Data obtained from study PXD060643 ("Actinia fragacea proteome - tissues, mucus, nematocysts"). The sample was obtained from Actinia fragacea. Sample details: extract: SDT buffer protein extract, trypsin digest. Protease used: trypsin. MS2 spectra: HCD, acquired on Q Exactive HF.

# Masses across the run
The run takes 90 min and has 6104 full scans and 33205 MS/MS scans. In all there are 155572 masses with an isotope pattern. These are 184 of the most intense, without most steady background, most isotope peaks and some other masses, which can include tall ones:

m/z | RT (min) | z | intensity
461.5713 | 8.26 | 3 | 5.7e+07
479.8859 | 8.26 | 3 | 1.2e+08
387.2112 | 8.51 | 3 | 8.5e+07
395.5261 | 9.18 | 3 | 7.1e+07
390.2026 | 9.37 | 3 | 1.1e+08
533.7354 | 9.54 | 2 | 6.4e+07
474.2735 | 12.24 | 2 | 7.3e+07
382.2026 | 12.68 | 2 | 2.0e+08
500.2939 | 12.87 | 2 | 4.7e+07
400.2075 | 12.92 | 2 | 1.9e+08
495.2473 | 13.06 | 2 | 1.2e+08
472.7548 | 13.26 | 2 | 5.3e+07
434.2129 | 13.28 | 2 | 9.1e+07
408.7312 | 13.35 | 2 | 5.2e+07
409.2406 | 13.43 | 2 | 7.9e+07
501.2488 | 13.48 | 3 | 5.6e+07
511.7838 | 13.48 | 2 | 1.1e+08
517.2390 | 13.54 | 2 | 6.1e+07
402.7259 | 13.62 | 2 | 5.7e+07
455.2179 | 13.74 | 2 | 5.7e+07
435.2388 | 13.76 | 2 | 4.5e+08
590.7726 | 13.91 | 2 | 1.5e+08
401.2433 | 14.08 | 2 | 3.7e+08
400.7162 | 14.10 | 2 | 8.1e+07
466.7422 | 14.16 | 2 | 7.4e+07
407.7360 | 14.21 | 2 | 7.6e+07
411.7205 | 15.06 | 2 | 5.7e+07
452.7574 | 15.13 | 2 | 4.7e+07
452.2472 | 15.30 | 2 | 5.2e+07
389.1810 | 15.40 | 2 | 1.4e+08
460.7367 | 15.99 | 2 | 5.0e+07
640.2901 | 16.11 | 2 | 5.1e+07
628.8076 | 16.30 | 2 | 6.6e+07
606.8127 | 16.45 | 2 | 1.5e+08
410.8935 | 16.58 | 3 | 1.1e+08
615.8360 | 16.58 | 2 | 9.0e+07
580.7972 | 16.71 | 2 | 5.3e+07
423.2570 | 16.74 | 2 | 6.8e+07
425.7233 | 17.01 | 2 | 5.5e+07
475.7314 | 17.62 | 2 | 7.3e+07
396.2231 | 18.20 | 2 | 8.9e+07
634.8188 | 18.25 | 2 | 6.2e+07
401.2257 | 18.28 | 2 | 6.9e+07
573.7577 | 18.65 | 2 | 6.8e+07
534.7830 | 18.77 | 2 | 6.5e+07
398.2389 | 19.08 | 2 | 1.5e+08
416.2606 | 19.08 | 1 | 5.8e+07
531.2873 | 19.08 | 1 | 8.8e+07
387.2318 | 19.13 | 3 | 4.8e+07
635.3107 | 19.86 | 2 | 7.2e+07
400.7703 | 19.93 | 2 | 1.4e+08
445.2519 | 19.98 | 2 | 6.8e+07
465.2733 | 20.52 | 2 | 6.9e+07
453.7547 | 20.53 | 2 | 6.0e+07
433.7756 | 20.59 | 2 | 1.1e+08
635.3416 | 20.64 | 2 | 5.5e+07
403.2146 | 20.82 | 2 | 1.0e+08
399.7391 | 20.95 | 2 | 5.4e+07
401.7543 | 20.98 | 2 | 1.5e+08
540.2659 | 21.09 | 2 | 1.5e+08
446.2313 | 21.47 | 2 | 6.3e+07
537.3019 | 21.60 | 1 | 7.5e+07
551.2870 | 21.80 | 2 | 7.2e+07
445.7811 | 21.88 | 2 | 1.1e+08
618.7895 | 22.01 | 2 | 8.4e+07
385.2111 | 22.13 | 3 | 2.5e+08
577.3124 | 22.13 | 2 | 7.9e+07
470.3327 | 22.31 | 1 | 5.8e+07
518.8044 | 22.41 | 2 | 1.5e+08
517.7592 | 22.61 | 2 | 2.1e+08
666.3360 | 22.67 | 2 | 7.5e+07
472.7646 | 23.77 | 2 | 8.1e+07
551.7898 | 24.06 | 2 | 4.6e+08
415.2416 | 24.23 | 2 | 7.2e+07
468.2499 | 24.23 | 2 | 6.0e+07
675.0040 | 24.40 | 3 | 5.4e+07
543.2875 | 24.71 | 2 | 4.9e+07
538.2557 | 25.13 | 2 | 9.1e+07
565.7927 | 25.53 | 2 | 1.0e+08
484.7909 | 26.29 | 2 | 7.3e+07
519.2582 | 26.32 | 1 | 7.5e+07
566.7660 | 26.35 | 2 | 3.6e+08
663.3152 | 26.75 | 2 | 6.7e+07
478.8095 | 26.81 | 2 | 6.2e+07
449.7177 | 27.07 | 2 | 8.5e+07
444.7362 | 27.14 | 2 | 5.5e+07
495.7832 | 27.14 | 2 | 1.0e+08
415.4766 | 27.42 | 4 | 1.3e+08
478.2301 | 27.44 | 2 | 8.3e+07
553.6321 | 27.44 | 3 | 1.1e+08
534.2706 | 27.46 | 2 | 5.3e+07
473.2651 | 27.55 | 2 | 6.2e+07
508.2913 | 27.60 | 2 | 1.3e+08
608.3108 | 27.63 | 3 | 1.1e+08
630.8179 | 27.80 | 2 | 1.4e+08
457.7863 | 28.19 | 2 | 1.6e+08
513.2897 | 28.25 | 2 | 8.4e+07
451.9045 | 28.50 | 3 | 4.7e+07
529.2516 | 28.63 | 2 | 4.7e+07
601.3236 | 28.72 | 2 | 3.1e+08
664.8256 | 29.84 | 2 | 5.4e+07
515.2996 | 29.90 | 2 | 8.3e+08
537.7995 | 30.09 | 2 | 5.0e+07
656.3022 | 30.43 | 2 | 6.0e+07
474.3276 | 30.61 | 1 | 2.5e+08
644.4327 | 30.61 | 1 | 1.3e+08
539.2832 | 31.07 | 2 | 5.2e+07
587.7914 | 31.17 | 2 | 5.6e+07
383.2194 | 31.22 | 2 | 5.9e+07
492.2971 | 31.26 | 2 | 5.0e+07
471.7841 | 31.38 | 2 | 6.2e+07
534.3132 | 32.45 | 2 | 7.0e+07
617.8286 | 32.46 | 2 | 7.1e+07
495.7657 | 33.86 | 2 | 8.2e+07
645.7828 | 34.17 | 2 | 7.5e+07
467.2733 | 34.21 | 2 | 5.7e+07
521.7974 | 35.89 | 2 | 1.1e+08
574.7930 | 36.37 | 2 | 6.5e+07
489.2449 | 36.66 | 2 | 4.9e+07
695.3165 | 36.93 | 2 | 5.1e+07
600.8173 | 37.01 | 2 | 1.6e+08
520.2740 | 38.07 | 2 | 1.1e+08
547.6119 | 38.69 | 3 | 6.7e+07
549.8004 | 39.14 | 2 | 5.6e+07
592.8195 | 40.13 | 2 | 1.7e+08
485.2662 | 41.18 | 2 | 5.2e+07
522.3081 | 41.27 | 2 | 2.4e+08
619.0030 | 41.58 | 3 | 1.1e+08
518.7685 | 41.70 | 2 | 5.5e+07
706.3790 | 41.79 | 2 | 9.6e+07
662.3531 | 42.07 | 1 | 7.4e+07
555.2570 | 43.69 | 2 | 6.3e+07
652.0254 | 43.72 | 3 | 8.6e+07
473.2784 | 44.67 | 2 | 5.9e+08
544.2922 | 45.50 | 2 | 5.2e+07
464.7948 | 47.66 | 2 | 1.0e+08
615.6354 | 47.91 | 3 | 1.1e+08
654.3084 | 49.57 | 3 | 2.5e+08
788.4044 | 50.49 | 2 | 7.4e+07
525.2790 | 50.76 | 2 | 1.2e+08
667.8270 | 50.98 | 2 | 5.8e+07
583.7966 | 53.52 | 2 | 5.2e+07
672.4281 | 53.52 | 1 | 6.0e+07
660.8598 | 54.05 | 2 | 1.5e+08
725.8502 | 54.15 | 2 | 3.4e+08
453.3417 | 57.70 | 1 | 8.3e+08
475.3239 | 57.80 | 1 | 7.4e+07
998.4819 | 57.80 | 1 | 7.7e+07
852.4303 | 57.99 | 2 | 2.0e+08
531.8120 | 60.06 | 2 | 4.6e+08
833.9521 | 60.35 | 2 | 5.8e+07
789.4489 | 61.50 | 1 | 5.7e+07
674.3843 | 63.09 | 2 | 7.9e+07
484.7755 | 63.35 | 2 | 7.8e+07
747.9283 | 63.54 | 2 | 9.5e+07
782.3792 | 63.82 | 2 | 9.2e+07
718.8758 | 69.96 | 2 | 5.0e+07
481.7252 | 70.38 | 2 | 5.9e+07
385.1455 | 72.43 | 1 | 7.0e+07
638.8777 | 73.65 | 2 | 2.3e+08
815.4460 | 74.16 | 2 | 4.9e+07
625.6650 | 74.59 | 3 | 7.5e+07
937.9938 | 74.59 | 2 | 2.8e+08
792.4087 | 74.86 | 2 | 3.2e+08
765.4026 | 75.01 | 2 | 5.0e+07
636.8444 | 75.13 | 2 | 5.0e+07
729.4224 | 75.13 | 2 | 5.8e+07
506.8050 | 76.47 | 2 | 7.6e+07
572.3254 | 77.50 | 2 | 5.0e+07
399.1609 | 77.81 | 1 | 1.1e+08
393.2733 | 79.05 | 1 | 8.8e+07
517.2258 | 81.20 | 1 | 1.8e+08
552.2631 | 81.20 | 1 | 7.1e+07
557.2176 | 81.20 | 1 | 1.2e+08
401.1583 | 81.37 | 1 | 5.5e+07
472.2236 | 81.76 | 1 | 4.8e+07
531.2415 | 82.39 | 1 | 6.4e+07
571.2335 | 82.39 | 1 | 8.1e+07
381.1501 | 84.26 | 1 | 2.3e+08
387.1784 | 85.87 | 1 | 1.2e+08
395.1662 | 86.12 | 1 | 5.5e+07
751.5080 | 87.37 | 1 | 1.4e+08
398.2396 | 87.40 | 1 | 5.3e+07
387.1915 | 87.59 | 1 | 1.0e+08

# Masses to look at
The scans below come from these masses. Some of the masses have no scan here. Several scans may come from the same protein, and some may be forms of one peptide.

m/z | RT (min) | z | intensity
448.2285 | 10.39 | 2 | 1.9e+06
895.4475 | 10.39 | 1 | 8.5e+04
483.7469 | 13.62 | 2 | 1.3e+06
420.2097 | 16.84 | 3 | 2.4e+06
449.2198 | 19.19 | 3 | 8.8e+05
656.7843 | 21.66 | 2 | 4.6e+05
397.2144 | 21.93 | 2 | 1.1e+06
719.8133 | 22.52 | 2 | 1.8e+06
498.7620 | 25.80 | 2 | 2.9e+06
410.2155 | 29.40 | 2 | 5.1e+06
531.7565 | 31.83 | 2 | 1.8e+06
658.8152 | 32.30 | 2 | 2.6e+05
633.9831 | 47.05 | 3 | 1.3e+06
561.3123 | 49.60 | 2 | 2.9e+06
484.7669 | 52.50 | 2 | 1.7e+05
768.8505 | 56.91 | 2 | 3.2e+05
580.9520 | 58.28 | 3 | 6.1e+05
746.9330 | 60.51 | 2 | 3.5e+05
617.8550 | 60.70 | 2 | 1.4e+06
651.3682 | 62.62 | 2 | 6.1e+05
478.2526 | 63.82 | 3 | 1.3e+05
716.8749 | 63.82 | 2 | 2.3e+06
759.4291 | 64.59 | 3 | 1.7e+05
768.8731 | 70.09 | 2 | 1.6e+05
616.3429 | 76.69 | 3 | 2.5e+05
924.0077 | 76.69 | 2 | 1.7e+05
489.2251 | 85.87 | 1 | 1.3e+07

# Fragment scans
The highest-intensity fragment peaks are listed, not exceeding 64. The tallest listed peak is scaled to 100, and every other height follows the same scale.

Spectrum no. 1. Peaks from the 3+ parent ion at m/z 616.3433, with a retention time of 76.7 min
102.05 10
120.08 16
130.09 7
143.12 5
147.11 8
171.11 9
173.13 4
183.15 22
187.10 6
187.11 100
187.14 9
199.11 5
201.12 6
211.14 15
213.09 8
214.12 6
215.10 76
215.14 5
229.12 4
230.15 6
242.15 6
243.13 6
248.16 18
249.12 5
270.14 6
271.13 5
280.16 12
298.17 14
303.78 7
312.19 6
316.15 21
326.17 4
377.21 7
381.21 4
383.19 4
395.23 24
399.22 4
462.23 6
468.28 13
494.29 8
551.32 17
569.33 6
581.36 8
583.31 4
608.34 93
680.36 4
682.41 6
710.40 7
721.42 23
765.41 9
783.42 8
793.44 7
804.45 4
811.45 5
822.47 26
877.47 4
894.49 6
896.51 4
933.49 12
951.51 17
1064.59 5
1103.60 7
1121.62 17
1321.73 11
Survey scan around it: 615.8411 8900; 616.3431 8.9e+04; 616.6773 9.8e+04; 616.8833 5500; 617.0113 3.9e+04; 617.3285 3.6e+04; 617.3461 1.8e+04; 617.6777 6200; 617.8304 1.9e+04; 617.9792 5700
Interpreted peaks: 187.11 is a2, 608.34 is y6, 215.10 is b2, 822.47 is y8, 395.23 is y3, 721.42 is y7, 183.15 is internal PL-CO, 316.15 is b3, 248.16 is y2, 1121.62 is y11, 551.32 is y5, 951.51 is y9, 120.08 is immonium F, 211.14 is internal PL, 298.17 is internal VTP, 468.28 is internal PLSLG, 280.16 is internal VTP-H2O, 933.49 is y9-H2O, 1321.73 is y13, 102.05 is immonium E, 187.14 is internal TL-CO, 765.41 is b8-H2O, 171.11 is internal LG, 147.11 is y1, 783.42 is b8, 581.36 is internal PLSLGI, 494.29 is y4, 130.09 is y1-NH3, 1103.60 is y11-H2O, 377.21 is y3-H2O, 214.12 is internal GGV, 230.15 is y2-H2O, 201.12 is internal VT, 243.13 is internal IE, 312.19 is internal TPL, 143.12 is internal LG-CO, 1064.59 is y10, 249.12 is internal FT, 215.14 is internal TL, 199.11 is internal TP, 399.22 is internal TPLS, 173.13 is internal VT-CO, 896.51 is b9, 804.45 is y8-H2O
Leading candidate: DVTPLSLGIETLGGVFTK
Match confidence: 0.99
From: Stress-70 protein, mitochondrial-like (LOC116296580, A0A6P8HYV7, Actinia tenebrosa)

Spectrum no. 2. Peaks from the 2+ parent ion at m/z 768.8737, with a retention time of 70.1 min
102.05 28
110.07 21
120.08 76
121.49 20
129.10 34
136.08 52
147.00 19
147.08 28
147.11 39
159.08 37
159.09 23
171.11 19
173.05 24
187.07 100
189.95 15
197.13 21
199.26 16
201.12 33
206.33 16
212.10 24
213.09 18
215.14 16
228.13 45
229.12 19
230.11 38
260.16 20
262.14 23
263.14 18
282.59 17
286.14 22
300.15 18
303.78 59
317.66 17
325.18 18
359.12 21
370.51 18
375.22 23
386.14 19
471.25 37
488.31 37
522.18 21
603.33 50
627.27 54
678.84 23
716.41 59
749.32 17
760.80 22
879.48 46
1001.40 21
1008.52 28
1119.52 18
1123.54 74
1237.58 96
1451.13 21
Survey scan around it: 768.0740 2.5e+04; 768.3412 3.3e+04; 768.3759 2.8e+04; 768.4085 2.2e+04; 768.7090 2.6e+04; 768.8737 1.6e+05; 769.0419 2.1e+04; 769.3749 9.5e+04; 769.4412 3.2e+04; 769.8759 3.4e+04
Interpreted peaks: 187.07 is b2, 1237.58 is y10, 1123.54 is y9, 716.41 is y6, 136.08 is immonium Y, 603.33 is y5, 879.48 is y7, 228.13 is internal LN, 147.11 is y1, 488.31 is y4, 159.08 is a2, 129.10 is y1-H2O, 201.12 is internal LD-CO, 1008.52 is y8, 102.05 is immonium E, 262.14 is y2, 375.22 is y3, 359.12 is internal NDE, 522.18 is internal NDEY, 229.12 is internal LD, 300.15 is b3
Leading candidate: DALNDEYLDLLDK
Match confidence: 0.99
From: Coiled-coil domain-containing protein 93 (LOC116296497, A0A6P8I5W7, Actinia tenebrosa)

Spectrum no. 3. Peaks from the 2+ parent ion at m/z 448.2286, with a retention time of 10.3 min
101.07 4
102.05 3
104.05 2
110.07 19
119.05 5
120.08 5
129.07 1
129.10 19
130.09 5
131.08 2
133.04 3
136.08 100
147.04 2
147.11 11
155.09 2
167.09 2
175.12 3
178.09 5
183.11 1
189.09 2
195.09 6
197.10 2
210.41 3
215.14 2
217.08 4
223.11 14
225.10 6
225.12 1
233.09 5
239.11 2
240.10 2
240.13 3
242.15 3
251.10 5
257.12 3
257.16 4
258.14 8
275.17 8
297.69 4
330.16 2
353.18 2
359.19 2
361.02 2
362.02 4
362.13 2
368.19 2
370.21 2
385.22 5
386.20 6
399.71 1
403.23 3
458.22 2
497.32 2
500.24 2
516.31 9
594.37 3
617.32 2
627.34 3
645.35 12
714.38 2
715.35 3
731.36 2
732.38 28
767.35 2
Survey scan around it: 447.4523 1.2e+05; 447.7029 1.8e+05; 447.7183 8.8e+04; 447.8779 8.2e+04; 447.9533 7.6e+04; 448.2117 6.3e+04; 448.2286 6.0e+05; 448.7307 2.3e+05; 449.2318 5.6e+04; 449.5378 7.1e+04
Interpreted peaks: 136.08 is immonium Y, 732.38 is y6, 129.10 is y1-H2O, 223.11 is a2, 645.35 is y5, 147.11 is y1, 516.31 is y4, 275.17 is y2, 258.14 is y2-NH3, 386.20 is y3-NH3, 130.09 is y1-NH3, 385.22 is y3-H2O, 251.10 is b2, 233.09 is b2-H2O, 217.08 is internal SE, 257.16 is y2-H2O, 101.07 is immonium Q, 102.05 is immonium E, 242.15 is internal LQ, 257.12 is internal QQ, 627.34 is y5-H2O, 715.35 is y6-NH3, 403.23 is y3, 362.13 is b3-H2O, 189.09 is internal SE-CO, 330.16 is internal SEL, 714.38 is y6-H2O, 370.21 is internal LQQ, 458.22 is internal SELQ
Leading candidate: YSELQQK
Match confidence: 0.99
From: Stress-70 protein, mitochondrial-like (LOC116296580, A0A6P8HYV7, Actinia tenebrosa)

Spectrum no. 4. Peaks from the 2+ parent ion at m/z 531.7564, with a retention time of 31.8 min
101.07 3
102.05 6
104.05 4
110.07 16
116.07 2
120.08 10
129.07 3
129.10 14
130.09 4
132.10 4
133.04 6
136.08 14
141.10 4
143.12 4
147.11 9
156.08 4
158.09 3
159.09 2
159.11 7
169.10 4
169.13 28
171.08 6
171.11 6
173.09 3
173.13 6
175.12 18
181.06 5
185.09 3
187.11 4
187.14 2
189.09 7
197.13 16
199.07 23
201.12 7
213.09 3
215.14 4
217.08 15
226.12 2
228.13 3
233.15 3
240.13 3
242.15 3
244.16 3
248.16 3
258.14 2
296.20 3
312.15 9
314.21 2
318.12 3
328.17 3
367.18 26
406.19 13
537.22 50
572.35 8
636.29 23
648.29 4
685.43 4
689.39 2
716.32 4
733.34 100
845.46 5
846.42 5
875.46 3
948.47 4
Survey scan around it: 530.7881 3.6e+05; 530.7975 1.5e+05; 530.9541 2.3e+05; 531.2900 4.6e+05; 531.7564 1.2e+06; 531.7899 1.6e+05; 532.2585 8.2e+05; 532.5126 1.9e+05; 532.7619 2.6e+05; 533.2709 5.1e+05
Interpreted peaks: 733.34 is y6, 537.22 is y4, 169.13 is internal PV-CO, 367.18 is y6++, 636.29 is y5, 199.07 is b2-H2O, 175.12 is y1, 197.13 is internal PV, 217.08 is b2, 406.19 is y3, 312.15 is b3-H2O, 189.09 is a2, 201.12 is internal SL, 173.13 is internal SL-CO, 102.05 is a1, 846.42 is y7, 716.32 is y6-NH3, 104.05 is immonium M, 158.09 is y1-NH3, 328.17 is internal PVM
Leading candidate: ESLPVMGC[+71.0371]R
Match confidence: 0.75
From: UPF0577 protein KIAA1324-like (LOC116295656, A0A6P8HVN7, Actinia tenebrosa), if the peptide is right

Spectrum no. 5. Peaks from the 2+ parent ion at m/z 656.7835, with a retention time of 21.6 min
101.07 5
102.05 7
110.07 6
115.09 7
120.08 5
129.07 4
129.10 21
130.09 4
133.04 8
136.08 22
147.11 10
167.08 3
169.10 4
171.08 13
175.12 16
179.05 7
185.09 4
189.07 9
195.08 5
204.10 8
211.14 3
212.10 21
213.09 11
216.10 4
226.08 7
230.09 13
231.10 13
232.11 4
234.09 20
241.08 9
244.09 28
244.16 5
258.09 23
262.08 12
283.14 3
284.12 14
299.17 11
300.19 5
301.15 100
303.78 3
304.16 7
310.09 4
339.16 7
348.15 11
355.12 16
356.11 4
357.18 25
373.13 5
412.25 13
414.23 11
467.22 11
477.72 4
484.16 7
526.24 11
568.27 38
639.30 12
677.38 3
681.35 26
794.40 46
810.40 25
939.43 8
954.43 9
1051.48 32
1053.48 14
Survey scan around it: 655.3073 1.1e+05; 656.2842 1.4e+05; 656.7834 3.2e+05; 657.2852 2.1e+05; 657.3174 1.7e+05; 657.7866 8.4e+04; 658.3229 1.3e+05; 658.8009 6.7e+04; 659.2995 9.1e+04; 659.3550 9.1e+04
Interpreted peaks: 794.40 is y8, 1051.48 is y10, 129.10 is y1-H2O, 234.09 is a2, 262.08 is b2, 526.24 is y10++, 147.11 is y1, 954.43 is y9, 133.04 is a1, 120.08 is immonium F, 477.72 is y9++, 130.09 is y1-NH3
Leading candidate: C[+57.0215]TPC[+57.0215]PAGSFSTK
Match confidence: 0.65
From: UPF0577 protein KIAA1324-like (LOC116295656, A0A6P8HVN7, Actinia tenebrosa), if the peptide is right

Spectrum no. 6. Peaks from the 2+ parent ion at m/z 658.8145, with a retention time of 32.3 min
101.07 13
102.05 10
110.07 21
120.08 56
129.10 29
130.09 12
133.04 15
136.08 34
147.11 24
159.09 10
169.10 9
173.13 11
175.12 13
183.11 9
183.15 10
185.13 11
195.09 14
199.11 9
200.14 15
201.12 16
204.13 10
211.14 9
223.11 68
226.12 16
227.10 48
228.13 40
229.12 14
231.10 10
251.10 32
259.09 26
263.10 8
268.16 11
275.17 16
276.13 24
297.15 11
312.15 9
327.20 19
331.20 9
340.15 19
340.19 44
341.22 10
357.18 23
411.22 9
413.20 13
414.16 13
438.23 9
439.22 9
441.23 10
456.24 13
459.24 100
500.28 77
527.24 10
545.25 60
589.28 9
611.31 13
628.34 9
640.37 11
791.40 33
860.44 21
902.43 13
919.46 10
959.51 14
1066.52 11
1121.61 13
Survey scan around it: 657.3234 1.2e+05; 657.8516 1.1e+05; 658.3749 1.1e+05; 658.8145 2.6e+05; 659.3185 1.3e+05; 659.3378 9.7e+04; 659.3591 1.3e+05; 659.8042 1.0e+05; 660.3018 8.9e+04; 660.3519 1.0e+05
Interpreted peaks: 500.28 is y5, 223.11 is a2, 120.08 is immonium F, 136.08 is immonium Y, 791.40 is y7, 251.10 is b2, 129.10 is y1-H2O, 147.11 is y1, 275.17 is y3, 611.31 is y6-NH3, 902.43 is y8-NH3, 101.07 is immonium Q, 130.09 is y1-NH3, 1066.52 is y9, 297.15 is internal PQA, 919.46 is y8, 204.13 is y2, 628.34 is y6
Leading candidate: SYFQYQPQAGK
Match confidence: 0.99
From: UPF0577 protein KIAA1324-like (LOC116295656, A0A6P8HVN7, Actinia tenebrosa)

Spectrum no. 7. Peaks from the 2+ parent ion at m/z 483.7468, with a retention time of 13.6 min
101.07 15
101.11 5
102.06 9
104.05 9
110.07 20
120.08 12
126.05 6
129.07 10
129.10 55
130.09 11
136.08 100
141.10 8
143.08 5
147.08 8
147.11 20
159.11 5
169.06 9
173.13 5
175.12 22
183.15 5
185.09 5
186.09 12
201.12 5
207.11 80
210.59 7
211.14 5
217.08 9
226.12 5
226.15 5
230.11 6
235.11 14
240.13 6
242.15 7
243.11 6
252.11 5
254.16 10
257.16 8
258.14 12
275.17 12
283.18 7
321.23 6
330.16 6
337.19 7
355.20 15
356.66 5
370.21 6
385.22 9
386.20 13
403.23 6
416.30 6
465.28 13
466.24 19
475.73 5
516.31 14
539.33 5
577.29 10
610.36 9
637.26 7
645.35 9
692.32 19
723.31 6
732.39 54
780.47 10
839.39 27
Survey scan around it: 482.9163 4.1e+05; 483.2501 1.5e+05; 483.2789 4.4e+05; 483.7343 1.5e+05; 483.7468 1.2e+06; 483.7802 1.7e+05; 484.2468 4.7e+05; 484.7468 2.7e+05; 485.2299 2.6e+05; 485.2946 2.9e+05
Compared with scan 3, the neutral mass is about 71.04 Da heavier. Shared peaks include that scan's y1, y2, y3, y4, y5 and y6.
Interpreted peaks: 136.08 is immonium Y, 207.11 is a2, 129.10 is y1-H2O, 732.39 is y6, 147.11 is y1, 692.32 is b6, 101.07 is immonium Q, 516.31 is y4, 235.11 is b2, 386.20 is y3-NH3, 275.17 is y2, 258.14 is y2-NH3, 130.09 is y1-NH3, 645.35 is y5, 217.08 is internal SE, 102.06 is immonium E, 385.22 is y3-H2O, 257.16 is y2-H2O, 242.15 is internal LQ, 370.21 is internal LQQ, 330.16 is internal SEL, 403.23 is y3, 101.11 is immonium K
Leading candidate: AYSELQQK
Match confidence: 0.99
From: Stress-70 protein, mitochondrial-like (LOC116296580, A0A6P8HYV7, Actinia tenebrosa)

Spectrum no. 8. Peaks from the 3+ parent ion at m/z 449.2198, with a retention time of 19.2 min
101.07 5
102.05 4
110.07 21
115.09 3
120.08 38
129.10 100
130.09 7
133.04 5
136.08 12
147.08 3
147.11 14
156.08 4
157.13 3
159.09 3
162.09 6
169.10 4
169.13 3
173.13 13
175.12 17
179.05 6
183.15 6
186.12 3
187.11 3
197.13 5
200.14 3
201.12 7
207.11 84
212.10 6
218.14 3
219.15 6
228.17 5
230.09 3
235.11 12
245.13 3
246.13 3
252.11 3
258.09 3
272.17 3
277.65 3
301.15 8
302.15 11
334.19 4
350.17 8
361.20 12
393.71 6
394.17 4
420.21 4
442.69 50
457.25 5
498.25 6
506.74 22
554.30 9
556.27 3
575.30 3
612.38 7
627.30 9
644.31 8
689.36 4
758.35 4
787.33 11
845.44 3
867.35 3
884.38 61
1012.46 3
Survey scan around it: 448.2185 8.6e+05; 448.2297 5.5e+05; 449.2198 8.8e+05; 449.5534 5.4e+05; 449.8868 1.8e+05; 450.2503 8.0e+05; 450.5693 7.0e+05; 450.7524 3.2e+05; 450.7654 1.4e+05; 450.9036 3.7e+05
Interpreted peaks: 207.11 is a2, 884.38 is y6, 442.69 is y6++, 120.08 is immonium F, 506.74 is y7++, 110.07 is immonium H, 175.12 is y1, 235.11 is b2, 361.20 is y2, 787.33 is y5, 627.30 is y4, 498.25 is y3, 228.17 is internal VK, 133.04 is immonium C(cam), 102.05 is immonium E, 394.17 is y5++, 420.21 is y9+++, 556.27 is y8++, 867.35 is y6-NH3, 230.09 is internal PC[+57.0215]-CO, 258.09 is internal PC[+57.0215], 159.09 is immonium W, 1012.46 is y7
Leading candidate: SFVKPC[+57.0215]EHWR
Match confidence: 0.99
From: UPF0577 protein KIAA1324-like (LOC116295656, A0A6P8HVN7, Actinia tenebrosa)

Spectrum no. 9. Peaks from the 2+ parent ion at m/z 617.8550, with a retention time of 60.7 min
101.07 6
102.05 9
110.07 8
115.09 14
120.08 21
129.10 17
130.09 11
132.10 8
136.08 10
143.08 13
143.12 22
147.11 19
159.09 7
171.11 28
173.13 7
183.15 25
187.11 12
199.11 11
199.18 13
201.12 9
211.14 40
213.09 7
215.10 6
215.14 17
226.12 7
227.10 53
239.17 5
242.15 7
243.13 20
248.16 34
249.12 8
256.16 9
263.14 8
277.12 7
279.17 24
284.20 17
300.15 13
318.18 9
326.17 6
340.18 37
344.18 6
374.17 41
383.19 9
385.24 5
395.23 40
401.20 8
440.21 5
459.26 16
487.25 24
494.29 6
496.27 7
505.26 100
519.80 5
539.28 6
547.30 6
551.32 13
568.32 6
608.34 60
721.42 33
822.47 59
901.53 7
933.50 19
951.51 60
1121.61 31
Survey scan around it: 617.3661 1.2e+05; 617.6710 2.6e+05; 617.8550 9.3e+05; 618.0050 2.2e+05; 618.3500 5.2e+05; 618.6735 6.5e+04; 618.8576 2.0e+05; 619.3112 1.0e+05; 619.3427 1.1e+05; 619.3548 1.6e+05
Against scan 1, the neutral mass is about 612.31 Da lighter. Shared peaks include that scan's y3, y4, y5, y6, y7, y8, y9 and y11. Moved by the same mass: that scan's b8 to 171.11 (b2 here), b9 to 284.20 (b3 here).
Interpreted peaks: 608.34 is y6, 951.51 is y9, 822.47 is y8, 395.23 is y3, 248.16 is y2, 721.42 is y7, 1121.61 is y11, 171.11 is b2, 143.12 is a2, 120.08 is immonium F, 243.13 is internal IE, 147.11 is y1, 933.50 is y9-H2O, 129.10 is y1-H2O, 284.20 is b3, 215.14 is internal TL, 300.15 is internal GIE, 551.32 is y5, 130.09 is y1-NH3, 102.05 is immonium E, 401.20 is internal GIET, 249.12 is internal FT, 496.27 is b5-H2O, 326.17 is internal IET-H2O, 494.29 is y4, 344.18 is internal IET
Leading candidate: LGIETLGGVFTK
Match confidence: 0.99
From: Stress-70 protein, mitochondrial-like (LOC116296580, A0A6P8HYV7, Actinia tenebrosa)

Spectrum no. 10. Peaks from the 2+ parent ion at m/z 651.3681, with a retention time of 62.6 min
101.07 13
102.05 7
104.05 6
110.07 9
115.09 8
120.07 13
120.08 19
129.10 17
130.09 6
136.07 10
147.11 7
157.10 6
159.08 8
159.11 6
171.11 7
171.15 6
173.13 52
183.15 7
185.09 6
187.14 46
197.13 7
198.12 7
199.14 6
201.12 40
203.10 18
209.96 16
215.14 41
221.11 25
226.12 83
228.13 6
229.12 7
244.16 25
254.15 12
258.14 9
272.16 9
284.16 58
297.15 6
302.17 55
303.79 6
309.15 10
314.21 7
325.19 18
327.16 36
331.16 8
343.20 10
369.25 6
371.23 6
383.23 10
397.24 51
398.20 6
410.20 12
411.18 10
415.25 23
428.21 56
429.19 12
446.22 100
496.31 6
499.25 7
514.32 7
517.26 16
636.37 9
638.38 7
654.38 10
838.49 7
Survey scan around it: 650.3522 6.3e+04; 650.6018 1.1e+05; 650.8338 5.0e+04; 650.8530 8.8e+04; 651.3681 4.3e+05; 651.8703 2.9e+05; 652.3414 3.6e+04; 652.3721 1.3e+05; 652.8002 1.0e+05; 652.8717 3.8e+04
Interpreted peaks: 446.22 is y4, 226.12 is internal PQ, 284.16 is b3-H2O, 428.21 is y4-H2O, 302.17 is b3, 173.13 is a2, 397.24 is b4-H2O, 187.14 is internal IT-CO, 215.14 is internal IT, 201.12 is b2, 327.16 is internal PQT, 221.11 is y2, 415.25 is b4, 203.10 is y2-H2O, 129.10 is internal VG-CO, 517.26 is y5, 120.07 is y1, 101.07 is immonium Q, 254.15 is internal GTL-H2O, 343.20 is internal GTLA, 383.23 is internal TLAP, 309.15 is internal PQT-H2O, 654.38 is b7-H2O, 258.14 is internal VGT, 272.16 is internal GTL, 331.16 is y3-H2O, 159.08 is internal GT, 838.49 is b9-H2O, 514.32 is b5, 198.12 is internal PQ-CO, 102.05 is y1-H2O, 197.13 is internal IT-H2O, 499.25 is y5-H2O, 314.21 is internal TLV, 496.31 is b5-H2O, 398.20 is internal APQT, 297.15 is internal APQ, 371.23 is internal TLVG, 157.10 is internal VG
Leading candidate: SITLVGTLAPQTT
Match confidence: 0.99
From: UPF0577 protein KIAA1324-like (LOC116295656, A0A6P8HVN7, Actinia tenebrosa)

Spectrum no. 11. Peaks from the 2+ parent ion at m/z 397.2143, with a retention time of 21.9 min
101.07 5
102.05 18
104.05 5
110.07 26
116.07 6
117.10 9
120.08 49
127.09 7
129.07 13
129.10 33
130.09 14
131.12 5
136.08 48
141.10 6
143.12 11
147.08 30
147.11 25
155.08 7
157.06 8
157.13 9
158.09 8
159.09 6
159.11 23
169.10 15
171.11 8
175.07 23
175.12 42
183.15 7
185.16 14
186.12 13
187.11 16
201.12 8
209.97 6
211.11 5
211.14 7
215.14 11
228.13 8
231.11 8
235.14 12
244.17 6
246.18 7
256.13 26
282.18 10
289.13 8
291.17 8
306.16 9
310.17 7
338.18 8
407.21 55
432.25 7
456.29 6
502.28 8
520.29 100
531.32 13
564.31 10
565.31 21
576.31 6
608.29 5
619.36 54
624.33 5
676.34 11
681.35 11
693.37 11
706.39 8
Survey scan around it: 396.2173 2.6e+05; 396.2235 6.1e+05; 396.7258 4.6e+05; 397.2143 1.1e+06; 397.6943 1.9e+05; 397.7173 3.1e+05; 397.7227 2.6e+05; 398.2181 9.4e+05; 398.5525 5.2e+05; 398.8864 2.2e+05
Interpreted peaks: 520.29 is y4, 407.21 is y3, 619.36 is y5, 175.12 is y1, 147.08 is a2, 256.13 is b3-H2O, 175.07 is b2, 306.16 is y2, 158.09 is y1-NH3, 706.39 is y6, 289.13 is y2-NH3, 157.06 is b2-H2O, 502.28 is y4-H2O, 104.05 is immonium M
Leading candidate: SSVLTMR
Match confidence: 0.99
From: UPF0577 protein KIAA1324-like (LOC116295656, A0A6P8HVN7, Actinia tenebrosa)

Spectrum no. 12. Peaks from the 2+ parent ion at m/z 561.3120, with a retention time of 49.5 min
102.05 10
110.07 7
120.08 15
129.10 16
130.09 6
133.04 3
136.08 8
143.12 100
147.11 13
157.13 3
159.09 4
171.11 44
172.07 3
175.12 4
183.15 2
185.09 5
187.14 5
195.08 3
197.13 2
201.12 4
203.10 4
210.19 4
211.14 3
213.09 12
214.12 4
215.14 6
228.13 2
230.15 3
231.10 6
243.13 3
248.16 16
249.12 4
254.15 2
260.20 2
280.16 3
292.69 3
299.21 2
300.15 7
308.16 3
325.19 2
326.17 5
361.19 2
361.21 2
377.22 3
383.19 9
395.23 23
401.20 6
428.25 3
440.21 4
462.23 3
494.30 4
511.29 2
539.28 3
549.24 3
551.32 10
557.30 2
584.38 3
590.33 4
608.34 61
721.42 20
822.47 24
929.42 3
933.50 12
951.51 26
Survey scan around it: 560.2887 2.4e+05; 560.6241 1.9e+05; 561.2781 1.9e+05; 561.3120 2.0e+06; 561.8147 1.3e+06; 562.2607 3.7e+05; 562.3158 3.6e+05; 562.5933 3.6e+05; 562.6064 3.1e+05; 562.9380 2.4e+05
Against scan 9, the neutral mass is about 113.09 Da lighter. Recurring here: that scan's y2, y3, y4, y5, y6, y7, y8 and y9. Shifted by that mass: that scan's b3 to 171.11 (b2 here).
Interpreted peaks: 143.12 is a2, 608.34 is y6, 171.11 is b2, 951.51 is y9, 822.47 is y8, 395.23 is y3, 721.42 is y7, 129.10 is y1-H2O, 248.16 is y2, 120.08 is immonium F, 147.11 is y1, 213.09 is internal ET-H2O, 933.50 is y9-H2O, 102.05 is immonium E, 551.32 is y5, 383.19 is b4-H2O, 300.15 is b3, 130.09 is y1-NH3, 401.20 is b4, 215.14 is internal TL, 231.10 is internal ET, 187.14 is internal TL-CO, 214.12 is internal GGV, 494.30 is y4, 203.10 is internal ET-CO, 249.12 is internal FT, 590.33 is y6-H2O, 230.15 is y2-H2O, 377.22 is y3-H2O, 243.13 is internal IE, 197.13 is internal TL-H2O, 361.21 is y7++, 361.19 is internal GGVF, 228.13 is internal LGG
Leading candidate: GIETLGGVFTK
Match confidence: 0.99
From: Stress-70 protein, mitochondrial-like (LOC116296580, A0A6P8HYV7, Actinia tenebrosa)

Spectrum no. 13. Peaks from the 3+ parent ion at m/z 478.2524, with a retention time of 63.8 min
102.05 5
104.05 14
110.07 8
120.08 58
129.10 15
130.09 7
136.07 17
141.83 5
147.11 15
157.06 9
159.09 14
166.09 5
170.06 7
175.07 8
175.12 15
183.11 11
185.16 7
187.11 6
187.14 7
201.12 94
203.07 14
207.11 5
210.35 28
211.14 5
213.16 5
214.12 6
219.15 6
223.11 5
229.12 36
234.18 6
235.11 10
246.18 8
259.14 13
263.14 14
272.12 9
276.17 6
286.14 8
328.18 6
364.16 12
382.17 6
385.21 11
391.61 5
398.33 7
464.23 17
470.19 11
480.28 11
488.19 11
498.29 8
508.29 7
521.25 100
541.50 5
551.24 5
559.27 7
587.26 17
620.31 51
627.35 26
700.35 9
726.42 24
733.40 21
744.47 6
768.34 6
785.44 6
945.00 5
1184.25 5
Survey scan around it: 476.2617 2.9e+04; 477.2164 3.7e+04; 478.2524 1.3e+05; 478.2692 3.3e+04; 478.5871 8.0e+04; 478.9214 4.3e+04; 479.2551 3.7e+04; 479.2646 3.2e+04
Interpreted peaks: 521.25 is y5, 620.31 is y6, 733.40 is y7, 587.26 is b6, 464.23 is y4, 175.12 is y1, 203.07 is b2, 104.05 is immonium M, 259.14 is y2-NH3, 385.21 is internal IGDV, 488.19 is b5, 470.19 is b5-H2O, 700.35 is b7, 272.12 is internal GDV, 286.14 is internal DIG, 175.07 is a2, 559.27 is a6, 328.18 is internal DVL, 276.17 is y2, 214.12 is internal VGG
Leading candidate: SDIGDVLLVGGMTR
Match confidence: 0.99
From: Stress-70 protein, mitochondrial-like (LOC116296580, A0A6P8HYV7, Actinia tenebrosa)

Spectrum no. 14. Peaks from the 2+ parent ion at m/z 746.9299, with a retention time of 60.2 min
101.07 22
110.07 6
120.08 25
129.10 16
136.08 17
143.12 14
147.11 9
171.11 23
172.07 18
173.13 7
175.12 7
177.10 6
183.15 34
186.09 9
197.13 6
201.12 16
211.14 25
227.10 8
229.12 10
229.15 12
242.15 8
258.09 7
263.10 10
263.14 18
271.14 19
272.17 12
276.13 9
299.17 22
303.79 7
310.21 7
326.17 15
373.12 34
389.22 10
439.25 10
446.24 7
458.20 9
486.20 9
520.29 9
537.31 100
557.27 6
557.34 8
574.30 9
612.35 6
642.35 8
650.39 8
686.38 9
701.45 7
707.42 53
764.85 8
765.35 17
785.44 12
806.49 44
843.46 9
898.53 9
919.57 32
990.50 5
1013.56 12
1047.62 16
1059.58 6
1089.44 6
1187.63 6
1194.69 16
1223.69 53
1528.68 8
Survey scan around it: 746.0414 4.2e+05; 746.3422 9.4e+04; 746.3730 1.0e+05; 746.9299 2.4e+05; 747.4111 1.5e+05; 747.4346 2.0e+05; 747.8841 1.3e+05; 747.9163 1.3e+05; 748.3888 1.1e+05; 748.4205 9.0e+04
Interpreted peaks: 537.31 is y5, 707.42 is y7, 806.49 is y8, 183.15 is internal IP-CO, 919.57 is y9, 211.14 is internal IP, 120.08 is immonium F, 171.11 is b2, 101.07 is immonium Q, 299.17 is b3, 1194.69 is y11, 1047.62 is y10, 143.12 is a2, 272.17 is y2, 389.22 is internal FQL, 520.29 is y5-NH3, 276.13 is internal QF, 186.09 is internal GQ, 574.30 is b5, 242.15 is internal QL, 650.39 is y6, 175.12 is y1, 446.24 is b4, 557.27 is b5-NH3
Leading candidate: LGQFQLVGIPPAPR
Match confidence: 0.99
From: Stress-70 protein, mitochondrial-like (LOC116296580, A0A6P8HYV7, Actinia tenebrosa)

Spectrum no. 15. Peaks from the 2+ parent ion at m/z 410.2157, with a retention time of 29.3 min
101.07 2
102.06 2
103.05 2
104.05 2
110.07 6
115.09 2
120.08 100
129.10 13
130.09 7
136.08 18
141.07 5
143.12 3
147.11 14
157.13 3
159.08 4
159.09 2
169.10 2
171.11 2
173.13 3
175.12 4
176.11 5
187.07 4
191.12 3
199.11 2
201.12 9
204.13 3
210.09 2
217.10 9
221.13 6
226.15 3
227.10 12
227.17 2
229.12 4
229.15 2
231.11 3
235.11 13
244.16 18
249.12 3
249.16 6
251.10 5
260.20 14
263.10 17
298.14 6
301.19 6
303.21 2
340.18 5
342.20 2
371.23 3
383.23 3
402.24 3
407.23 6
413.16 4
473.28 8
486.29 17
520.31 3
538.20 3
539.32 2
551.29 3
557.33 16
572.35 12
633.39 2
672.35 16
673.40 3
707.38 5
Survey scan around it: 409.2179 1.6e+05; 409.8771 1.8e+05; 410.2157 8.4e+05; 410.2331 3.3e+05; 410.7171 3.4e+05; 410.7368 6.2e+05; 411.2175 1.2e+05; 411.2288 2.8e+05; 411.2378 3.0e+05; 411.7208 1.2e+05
Interpreted peaks: 120.08 is immonium F, 486.29 is y4, 263.10 is b2, 672.35 is y6, 557.33 is y5, 260.20 is y2, 147.11 is y1, 235.11 is a2, 129.10 is y1-H2O, 227.10 is internal PE, 130.09 is y1-NH3, 298.14 is internal APE, 340.18 is internal PEI, 413.16 is internal DAPE, 187.07 is internal DA, 159.08 is internal DA-CO, 371.23 is y3-H2O, 199.11 is internal PE-CO, 539.32 is y5-H2O, 169.10 is internal AP, 102.06 is immonium E
Leading candidate: FDAPEIK
Match confidence: 0.98
From: Stress-70 protein, mitochondrial-like (LOC116296580, A0A6P8HYV7, Actinia tenebrosa)

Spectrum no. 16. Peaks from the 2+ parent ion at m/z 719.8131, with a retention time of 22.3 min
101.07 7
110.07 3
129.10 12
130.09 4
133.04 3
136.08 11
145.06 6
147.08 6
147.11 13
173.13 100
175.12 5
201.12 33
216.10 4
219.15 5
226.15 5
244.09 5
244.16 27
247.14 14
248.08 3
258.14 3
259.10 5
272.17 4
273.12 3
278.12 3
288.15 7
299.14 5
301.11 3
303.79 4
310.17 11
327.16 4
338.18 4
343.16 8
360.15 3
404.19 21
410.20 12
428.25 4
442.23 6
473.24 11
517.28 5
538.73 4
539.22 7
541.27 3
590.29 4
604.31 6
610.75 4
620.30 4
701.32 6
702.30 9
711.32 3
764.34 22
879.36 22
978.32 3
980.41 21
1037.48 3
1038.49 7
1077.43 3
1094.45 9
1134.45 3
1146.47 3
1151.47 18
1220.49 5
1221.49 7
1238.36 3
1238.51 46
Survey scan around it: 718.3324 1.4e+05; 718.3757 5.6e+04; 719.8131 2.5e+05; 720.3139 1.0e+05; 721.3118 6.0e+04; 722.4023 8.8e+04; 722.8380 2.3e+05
Interpreted peaks: 173.13 is a2, 1238.51 is y11, 201.12 is b2, 244.16 is y2, 879.36 is y7, 764.34 is y6, 980.41 is y8, 404.19 is y3, 1151.47 is y10, 147.11 is y1, 129.10 is y1-H2O, 1094.45 is y9, 288.15 is b3, 1221.49 is y11-NH3, 539.22 is y9-NH3++, 604.31 is y5, 145.06 is internal SG, 517.28 is y4, 259.10 is internal SGN, 1220.49 is y11-H2O, 226.15 is y2-H2O, 327.16 is b4-H2O, 538.73 is y9-H2O++, 216.10 is internal NT, 610.75 is y11-H2O++, 130.09 is y1-NH3, 1134.45 is y10-NH3, 360.15 is internal SGNT, 258.14 is internal ISG, 133.04 is immonium C(cam), 273.12 is internal GNT, 1077.43 is y9-NH3
Leading candidate: SISGNTDC[+57.0215]SLC[+57.0215]PK
Match confidence: 0.99
From: UPF0577 protein KIAA1324-like (LOC116295656, A0A6P8HVN7, Actinia tenebrosa)

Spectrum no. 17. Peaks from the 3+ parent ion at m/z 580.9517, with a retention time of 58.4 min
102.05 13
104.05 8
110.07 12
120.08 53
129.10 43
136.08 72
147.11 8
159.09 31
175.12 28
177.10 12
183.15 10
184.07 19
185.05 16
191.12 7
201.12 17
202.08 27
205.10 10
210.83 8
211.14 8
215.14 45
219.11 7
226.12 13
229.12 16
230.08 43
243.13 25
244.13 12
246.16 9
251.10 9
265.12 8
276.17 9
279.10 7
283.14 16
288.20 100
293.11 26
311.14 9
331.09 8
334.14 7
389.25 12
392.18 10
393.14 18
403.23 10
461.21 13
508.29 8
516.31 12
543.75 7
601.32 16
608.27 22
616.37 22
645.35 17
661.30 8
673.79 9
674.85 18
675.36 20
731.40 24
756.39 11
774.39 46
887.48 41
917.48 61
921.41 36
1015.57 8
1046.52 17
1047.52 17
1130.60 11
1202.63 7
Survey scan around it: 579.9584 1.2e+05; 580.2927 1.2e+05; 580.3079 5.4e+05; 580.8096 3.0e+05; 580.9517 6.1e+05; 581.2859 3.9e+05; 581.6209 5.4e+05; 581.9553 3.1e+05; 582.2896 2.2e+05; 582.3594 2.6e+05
Interpreted peaks: 288.20 is y2, 136.08 is immonium Y, 120.08 is immonium F, 230.08 is b2, 887.48 is y7, 175.12 is y1, 202.08 is a2, 675.36 is y11++ iso1, 674.85 is y11++, 393.14 is b3, 645.35 is y5, 601.32 is y10++, 102.05 is immonium E, 516.31 is y4, 756.39 is y12++, 1130.60 is y9, 403.23 is y3, 1015.57 is y8, 661.30 is b11-NH3++, 508.29 is y8++, 334.14 is internal FAD
Leading candidate: NDYFADKVE[+14.0157]ELDLR
Match confidence: 0.40
Alternative assignments: NDYFADK[+14.0157]VEELDLR (confidence 0.15)
The peaks do not settle the modification site.
From: Tropomyosin-1-like (LOC116307355, A0A6P8J928, Actinia tenebrosa), if the peptide is right

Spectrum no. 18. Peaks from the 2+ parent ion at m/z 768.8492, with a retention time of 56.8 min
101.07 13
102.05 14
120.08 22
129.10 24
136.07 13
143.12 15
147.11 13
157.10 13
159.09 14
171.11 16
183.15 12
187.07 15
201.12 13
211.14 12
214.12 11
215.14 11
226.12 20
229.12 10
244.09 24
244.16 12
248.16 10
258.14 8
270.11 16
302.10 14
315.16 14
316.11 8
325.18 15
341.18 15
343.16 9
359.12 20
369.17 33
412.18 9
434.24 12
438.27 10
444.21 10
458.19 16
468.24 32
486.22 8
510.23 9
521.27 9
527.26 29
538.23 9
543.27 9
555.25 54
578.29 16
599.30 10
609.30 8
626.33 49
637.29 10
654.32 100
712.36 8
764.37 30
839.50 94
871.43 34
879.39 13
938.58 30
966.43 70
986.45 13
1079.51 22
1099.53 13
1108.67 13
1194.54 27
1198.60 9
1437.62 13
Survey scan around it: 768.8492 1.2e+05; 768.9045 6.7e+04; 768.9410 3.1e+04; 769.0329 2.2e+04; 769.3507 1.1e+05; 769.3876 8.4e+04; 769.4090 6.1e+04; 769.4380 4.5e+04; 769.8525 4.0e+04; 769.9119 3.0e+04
Interpreted peaks: 966.43 is y8, 764.37 is y6, 1194.54 is y10, 129.10 is a2, 244.09 is internal GGE, 1079.51 is y9, 359.12 is internal GGED, 578.29 is y5, 458.19 is b5, 159.09 is immonium W, 315.16 is a4, 302.10 is internal GED, 102.05 is immonium E, 147.11 is y1, 157.10 is b2, 1437.62 is y13, 879.39 is y7, 434.24 is y3, 214.12 is b3, 248.16 is y2, 521.27 is y4, 343.16 is b4
Leading candidate: VGGEDISDWGSWTK
Match confidence: 0.99
From: UPF0577 protein KIAA1324-like (LOC116295656, A0A6P8HVN7, Actinia tenebrosa)

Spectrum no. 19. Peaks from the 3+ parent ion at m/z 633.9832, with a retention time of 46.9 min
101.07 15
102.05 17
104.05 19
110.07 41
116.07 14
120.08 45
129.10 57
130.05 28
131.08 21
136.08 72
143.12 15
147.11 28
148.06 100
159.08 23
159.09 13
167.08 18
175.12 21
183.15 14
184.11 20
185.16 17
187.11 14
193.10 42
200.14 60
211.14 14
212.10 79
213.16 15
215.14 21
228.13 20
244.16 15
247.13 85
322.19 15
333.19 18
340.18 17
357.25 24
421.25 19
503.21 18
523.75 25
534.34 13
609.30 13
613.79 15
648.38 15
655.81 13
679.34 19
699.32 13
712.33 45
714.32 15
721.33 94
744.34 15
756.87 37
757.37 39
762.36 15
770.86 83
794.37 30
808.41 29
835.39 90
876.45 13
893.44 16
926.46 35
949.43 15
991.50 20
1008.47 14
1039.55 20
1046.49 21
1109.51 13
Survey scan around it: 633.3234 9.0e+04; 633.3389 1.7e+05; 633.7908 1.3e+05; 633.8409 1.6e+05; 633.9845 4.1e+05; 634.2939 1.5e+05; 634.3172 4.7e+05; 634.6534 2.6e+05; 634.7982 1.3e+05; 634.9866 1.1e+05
Interpreted peaks: 120.08 is immonium F, 110.07 is immonium H, 794.37 is b8, 808.41 is y6, 175.12 is y1, 679.34 is b7, 421.25 is y3, 340.18 is b7++, 322.19 is y2, 648.38 is y5, 101.07 is immonium Q, 187.11 is b2, 534.34 is y4
Leading candidate: VSGNHLADIGQC[+57.0215]NLVFR
Match confidence: 0.90
From: UPF0577 protein KIAA1324-like (LOC116295656, A0A6P8HVN7, Actinia tenebrosa)

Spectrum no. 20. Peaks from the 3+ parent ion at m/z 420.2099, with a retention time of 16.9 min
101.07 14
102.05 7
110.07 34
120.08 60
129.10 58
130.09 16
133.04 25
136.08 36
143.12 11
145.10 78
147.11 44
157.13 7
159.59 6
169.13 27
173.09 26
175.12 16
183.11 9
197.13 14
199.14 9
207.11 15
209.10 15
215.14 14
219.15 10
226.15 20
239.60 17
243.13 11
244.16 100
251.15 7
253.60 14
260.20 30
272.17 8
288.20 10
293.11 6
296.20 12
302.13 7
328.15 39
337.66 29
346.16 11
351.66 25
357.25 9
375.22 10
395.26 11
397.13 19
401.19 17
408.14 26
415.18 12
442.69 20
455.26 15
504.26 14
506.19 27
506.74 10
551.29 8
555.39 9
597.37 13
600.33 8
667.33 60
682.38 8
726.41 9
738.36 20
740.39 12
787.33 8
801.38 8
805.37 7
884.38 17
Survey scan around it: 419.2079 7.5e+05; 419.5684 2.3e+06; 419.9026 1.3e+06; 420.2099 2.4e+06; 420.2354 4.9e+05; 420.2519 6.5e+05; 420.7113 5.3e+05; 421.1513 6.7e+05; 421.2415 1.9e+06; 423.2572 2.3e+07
Compared with scan 8, the neutral mass is about 87.03 Da lighter. The peaks in common include scan 8's y1, y5, y6, y6++ and y7++.
Interpreted peaks: 120.08 is immonium F, 110.07 is immonium H, 133.04 is immonium C(cam), 442.69 is y6++, 884.38 is y6, 175.12 is y1, 455.26 is b4-NH3, 219.15 is a2, 506.74 is y7++, 787.33 is y5, 102.05 is immonium E
Leading candidate: FVKPC[+57.0215]EHWR
Match confidence: 0.60
From: UPF0577 protein KIAA1324-like (LOC116295656, A0A6P8HVN7, Actinia tenebrosa), if the peptide is right

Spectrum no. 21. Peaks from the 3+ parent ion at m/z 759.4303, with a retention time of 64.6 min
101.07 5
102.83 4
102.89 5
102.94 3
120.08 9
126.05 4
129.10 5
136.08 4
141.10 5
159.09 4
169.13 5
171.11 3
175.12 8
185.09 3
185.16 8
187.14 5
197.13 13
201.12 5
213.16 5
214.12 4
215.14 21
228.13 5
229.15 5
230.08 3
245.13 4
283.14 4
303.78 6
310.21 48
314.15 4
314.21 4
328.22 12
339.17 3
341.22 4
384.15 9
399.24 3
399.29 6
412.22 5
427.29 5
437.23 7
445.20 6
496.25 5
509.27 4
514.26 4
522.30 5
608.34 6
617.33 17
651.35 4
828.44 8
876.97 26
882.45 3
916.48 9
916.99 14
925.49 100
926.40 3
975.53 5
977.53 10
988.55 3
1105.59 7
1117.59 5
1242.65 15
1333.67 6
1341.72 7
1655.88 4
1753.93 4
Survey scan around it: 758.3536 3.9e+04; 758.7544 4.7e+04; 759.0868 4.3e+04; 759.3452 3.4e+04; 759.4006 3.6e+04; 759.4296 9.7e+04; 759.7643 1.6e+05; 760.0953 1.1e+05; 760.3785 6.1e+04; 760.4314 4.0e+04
Interpreted peaks: 925.49 is y17++, 310.21 is b3-H2O, 876.97 is y16++, 215.14 is b2, 1242.65 is y10, 916.99 is y17-NH3++, 197.13 is b2-H2O, 328.22 is b3, 977.53 is y8, 916.48 is y17-H2O++, 828.44 is y15++, 185.16 is internal IV-CO, 175.12 is y1, 1341.72 is y11, 1105.59 is y9, 399.29 is a4, 187.14 is a2, 427.29 is b4, 412.22 is internal PGSGI, 522.30 is y4, 101.07 is immonium Q, 228.13 is internal QV, 213.16 is internal IV, 651.35 is y5, 314.21 is internal TIV, 214.12 is internal VN, 1655.88 is y15, 136.08 is immonium Y, 509.27 is internal PPGSGI, 171.11 is internal GI, 339.17 is internal PPGS
Leading candidate: LTIVPPGSGIVHQVNLEYLAR
Match confidence: 0.99
From: Cytoplasmic aconitate hydratase (LOC116308622, A0A6P8J4I9, Actinia tenebrosa)

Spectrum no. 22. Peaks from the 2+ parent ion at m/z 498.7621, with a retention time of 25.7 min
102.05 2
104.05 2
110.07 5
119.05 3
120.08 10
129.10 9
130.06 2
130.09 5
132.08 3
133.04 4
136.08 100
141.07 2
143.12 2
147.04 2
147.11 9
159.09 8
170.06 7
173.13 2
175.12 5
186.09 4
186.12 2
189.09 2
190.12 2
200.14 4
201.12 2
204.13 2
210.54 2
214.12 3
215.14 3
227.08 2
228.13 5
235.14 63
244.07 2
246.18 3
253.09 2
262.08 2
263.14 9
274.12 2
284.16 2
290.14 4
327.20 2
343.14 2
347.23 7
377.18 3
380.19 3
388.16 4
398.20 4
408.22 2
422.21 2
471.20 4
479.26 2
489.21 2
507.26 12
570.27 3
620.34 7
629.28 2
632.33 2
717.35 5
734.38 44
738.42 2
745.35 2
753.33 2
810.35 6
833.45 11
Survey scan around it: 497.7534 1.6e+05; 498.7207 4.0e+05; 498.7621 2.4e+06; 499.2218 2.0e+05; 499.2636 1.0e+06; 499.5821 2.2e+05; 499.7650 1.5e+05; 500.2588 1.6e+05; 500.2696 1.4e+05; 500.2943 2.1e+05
Interpreted peaks: 136.08 is immonium Y, 235.14 is a2, 734.38 is y6, 507.26 is y4, 833.45 is y7, 129.10 is y1-H2O, 147.11 is y1, 263.14 is b2, 620.34 is y5, 347.23 is y3, 228.13 is internal NL, 717.35 is y6-NH3, 130.09 is y1-NH3, 133.04 is immonium C(cam), 388.16 is internal NLC[+57.0215], 200.14 is internal NL-CO, 246.18 is y2, 214.12 is internal VN, 377.18 is b3, 173.13 is internal TV-CO, 408.22 is y7-H2O++, 489.21 is internal NLC[+57.0215]T, 262.08 is internal C[+57.0215]T, 244.07 is internal C[+57.0215]T-H2O, 274.12 is internal LC[+57.0215], 186.12 is internal VN-CO, 201.12 is internal TV, 327.20 is internal VNL
Leading candidate: YVNLC[+57.0215]TVK
Match confidence: 0.99
From: UPF0577 protein KIAA1324-like (LOC116295656, A0A6P8HVN7, Actinia tenebrosa)

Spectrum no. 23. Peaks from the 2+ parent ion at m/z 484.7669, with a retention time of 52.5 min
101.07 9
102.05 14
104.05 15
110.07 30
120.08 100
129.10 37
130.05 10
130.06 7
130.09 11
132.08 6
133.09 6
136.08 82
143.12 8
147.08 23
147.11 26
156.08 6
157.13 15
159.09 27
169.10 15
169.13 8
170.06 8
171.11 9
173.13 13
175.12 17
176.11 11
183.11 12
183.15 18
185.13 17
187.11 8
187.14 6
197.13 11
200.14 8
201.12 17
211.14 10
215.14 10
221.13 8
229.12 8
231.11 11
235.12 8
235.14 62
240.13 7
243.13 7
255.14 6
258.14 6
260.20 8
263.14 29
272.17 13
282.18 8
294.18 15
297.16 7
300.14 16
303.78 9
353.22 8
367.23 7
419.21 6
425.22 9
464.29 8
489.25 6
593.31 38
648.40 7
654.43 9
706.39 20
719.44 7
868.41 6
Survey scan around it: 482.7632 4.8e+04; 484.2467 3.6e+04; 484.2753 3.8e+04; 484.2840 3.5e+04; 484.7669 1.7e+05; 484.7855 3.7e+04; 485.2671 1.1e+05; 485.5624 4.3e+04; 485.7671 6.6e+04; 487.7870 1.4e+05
Interpreted peaks: 120.08 is immonium F, 136.08 is immonium Y, 235.14 is a2, 593.31 is y5, 129.10 is y1-H2O, 263.14 is b2, 147.11 is y1, 706.39 is y6, 183.15 is internal IP-CO, 300.14 is internal PAM, 169.10 is internal PA, 294.18 is y2, 104.05 is immonium M, 130.09 is y1-NH3, 211.14 is internal IP, 425.22 is y3, 282.18 is internal IPA, 297.16 is y5++
Leading candidate: YVIPAMFK
Match confidence: 0.98
From: Cytoplasmic aconitate hydratase (LOC116308622, A0A6P8J4I9, Actinia tenebrosa)

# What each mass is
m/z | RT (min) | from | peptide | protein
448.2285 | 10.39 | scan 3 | YSELQQK | Stress-70 protein, mitochondrial-like (A0A6P8HYV7)
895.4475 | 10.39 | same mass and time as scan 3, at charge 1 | YSELQQK | Stress-70 protein, mitochondrial-like (A0A6P8HYV7)
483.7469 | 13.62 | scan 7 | AYSELQQK | Stress-70 protein, mitochondrial-like (A0A6P8HYV7)
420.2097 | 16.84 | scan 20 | FVKPC[+57.0215]EHWR (uncertain) | UPF0577 protein KIAA1324-like (A0A6P8HVN7), if the peptide is right
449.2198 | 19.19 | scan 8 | SFVKPC[+57.0215]EHWR | UPF0577 protein KIAA1324-like (A0A6P8HVN7)
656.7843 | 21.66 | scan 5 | C[+57.0215]TPC[+57.0215]PAGSFSTK (uncertain) | UPF0577 protein KIAA1324-like (A0A6P8HVN7), if the peptide is right
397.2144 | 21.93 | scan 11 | SSVLTMR | UPF0577 protein KIAA1324-like (A0A6P8HVN7)
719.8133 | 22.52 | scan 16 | SISGNTDC[+57.0215]SLC[+57.0215]PK | UPF0577 protein KIAA1324-like (A0A6P8HVN7)
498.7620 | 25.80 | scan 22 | YVNLC[+57.0215]TVK | UPF0577 protein KIAA1324-like (A0A6P8HVN7)
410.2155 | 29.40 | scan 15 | FDAPEIK | Stress-70 protein, mitochondrial-like (A0A6P8HYV7)
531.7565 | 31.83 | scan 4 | ESLPVMGC[+71.0371]R (uncertain) | UPF0577 protein KIAA1324-like (A0A6P8HVN7), if the peptide is right
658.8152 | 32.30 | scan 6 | SYFQYQPQAGK | UPF0577 protein KIAA1324-like (A0A6P8HVN7)
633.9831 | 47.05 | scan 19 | VSGNHLADIGQC[+57.0215]NLVFR | UPF0577 protein KIAA1324-like (A0A6P8HVN7)
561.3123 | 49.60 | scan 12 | GIETLGGVFTK | Stress-70 protein, mitochondrial-like (A0A6P8HYV7)
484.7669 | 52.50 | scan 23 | YVIPAMFK | Cytoplasmic aconitate hydratase (A0A6P8J4I9)
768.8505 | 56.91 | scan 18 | VGGEDISDWGSWTK | UPF0577 protein KIAA1324-like (A0A6P8HVN7)
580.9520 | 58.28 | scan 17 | NDYFADKVE[+14.0157]ELDLR (only a guess) | Tropomyosin-1-like (A0A6P8J928), if the peptide is right
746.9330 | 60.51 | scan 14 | LGQFQLVGIPPAPR | Stress-70 protein, mitochondrial-like (A0A6P8HYV7)
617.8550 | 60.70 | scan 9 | LGIETLGGVFTK | Stress-70 protein, mitochondrial-like (A0A6P8HYV7)
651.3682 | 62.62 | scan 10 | SITLVGTLAPQTT | UPF0577 protein KIAA1324-like (A0A6P8HVN7)
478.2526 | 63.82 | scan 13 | SDIGDVLLVGGMTR | Stress-70 protein, mitochondrial-like (A0A6P8HYV7)
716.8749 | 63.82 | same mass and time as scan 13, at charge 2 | SDIGDVLLVGGMTR | Stress-70 protein, mitochondrial-like (A0A6P8HYV7)
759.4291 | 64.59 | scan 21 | LTIVPPGSGIVHQVNLEYLAR | Cytoplasmic aconitate hydratase (A0A6P8J4I9)
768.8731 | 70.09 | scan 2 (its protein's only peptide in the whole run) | DALNDEYLDLLDK | Coiled-coil domain-containing protein 93 (A0A6P8I5W7) (rests on one peptide)
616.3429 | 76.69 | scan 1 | DVTPLSLGIETLGGVFTK | Stress-70 protein, mitochondrial-like (A0A6P8HYV7)
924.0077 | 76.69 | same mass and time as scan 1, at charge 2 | DVTPLSLGIETLGGVFTK | Stress-70 protein, mitochondrial-like (A0A6P8HYV7)
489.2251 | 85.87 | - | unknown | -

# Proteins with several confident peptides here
- Scans 1, 3, 7, 9, 12, 13, 14 and 15: 8 peptides of Stress-70 protein, mitochondrial-like (LOC116296580, A0A6P8HYV7, Actinia tenebrosa). These scans cover residues 131-137, 318-331, 379-396, 440-453 and 576-583 of its 626 residues.
- Scans 6, 8, 10, 11, 16, 18, 19 and 22: 8 peptides of UPF0577 protein KIAA1324-like (LOC116295656, A0A6P8HVN7, Actinia tenebrosa). These scans cover residues 92-105, 125-134, 154-160, 248-260, 282-292, 498-514, 607-619 and 741-748 of its 994 residues. Scans 4, 5 and 20 may belong here too.
- Scans 21 and 23: 2 peptides of Cytoplasmic aconitate hydratase (LOC116308622, A0A6P8J4I9, Actinia tenebrosa). These scans cover residues 198-218 and 634-641 of its 813 residues.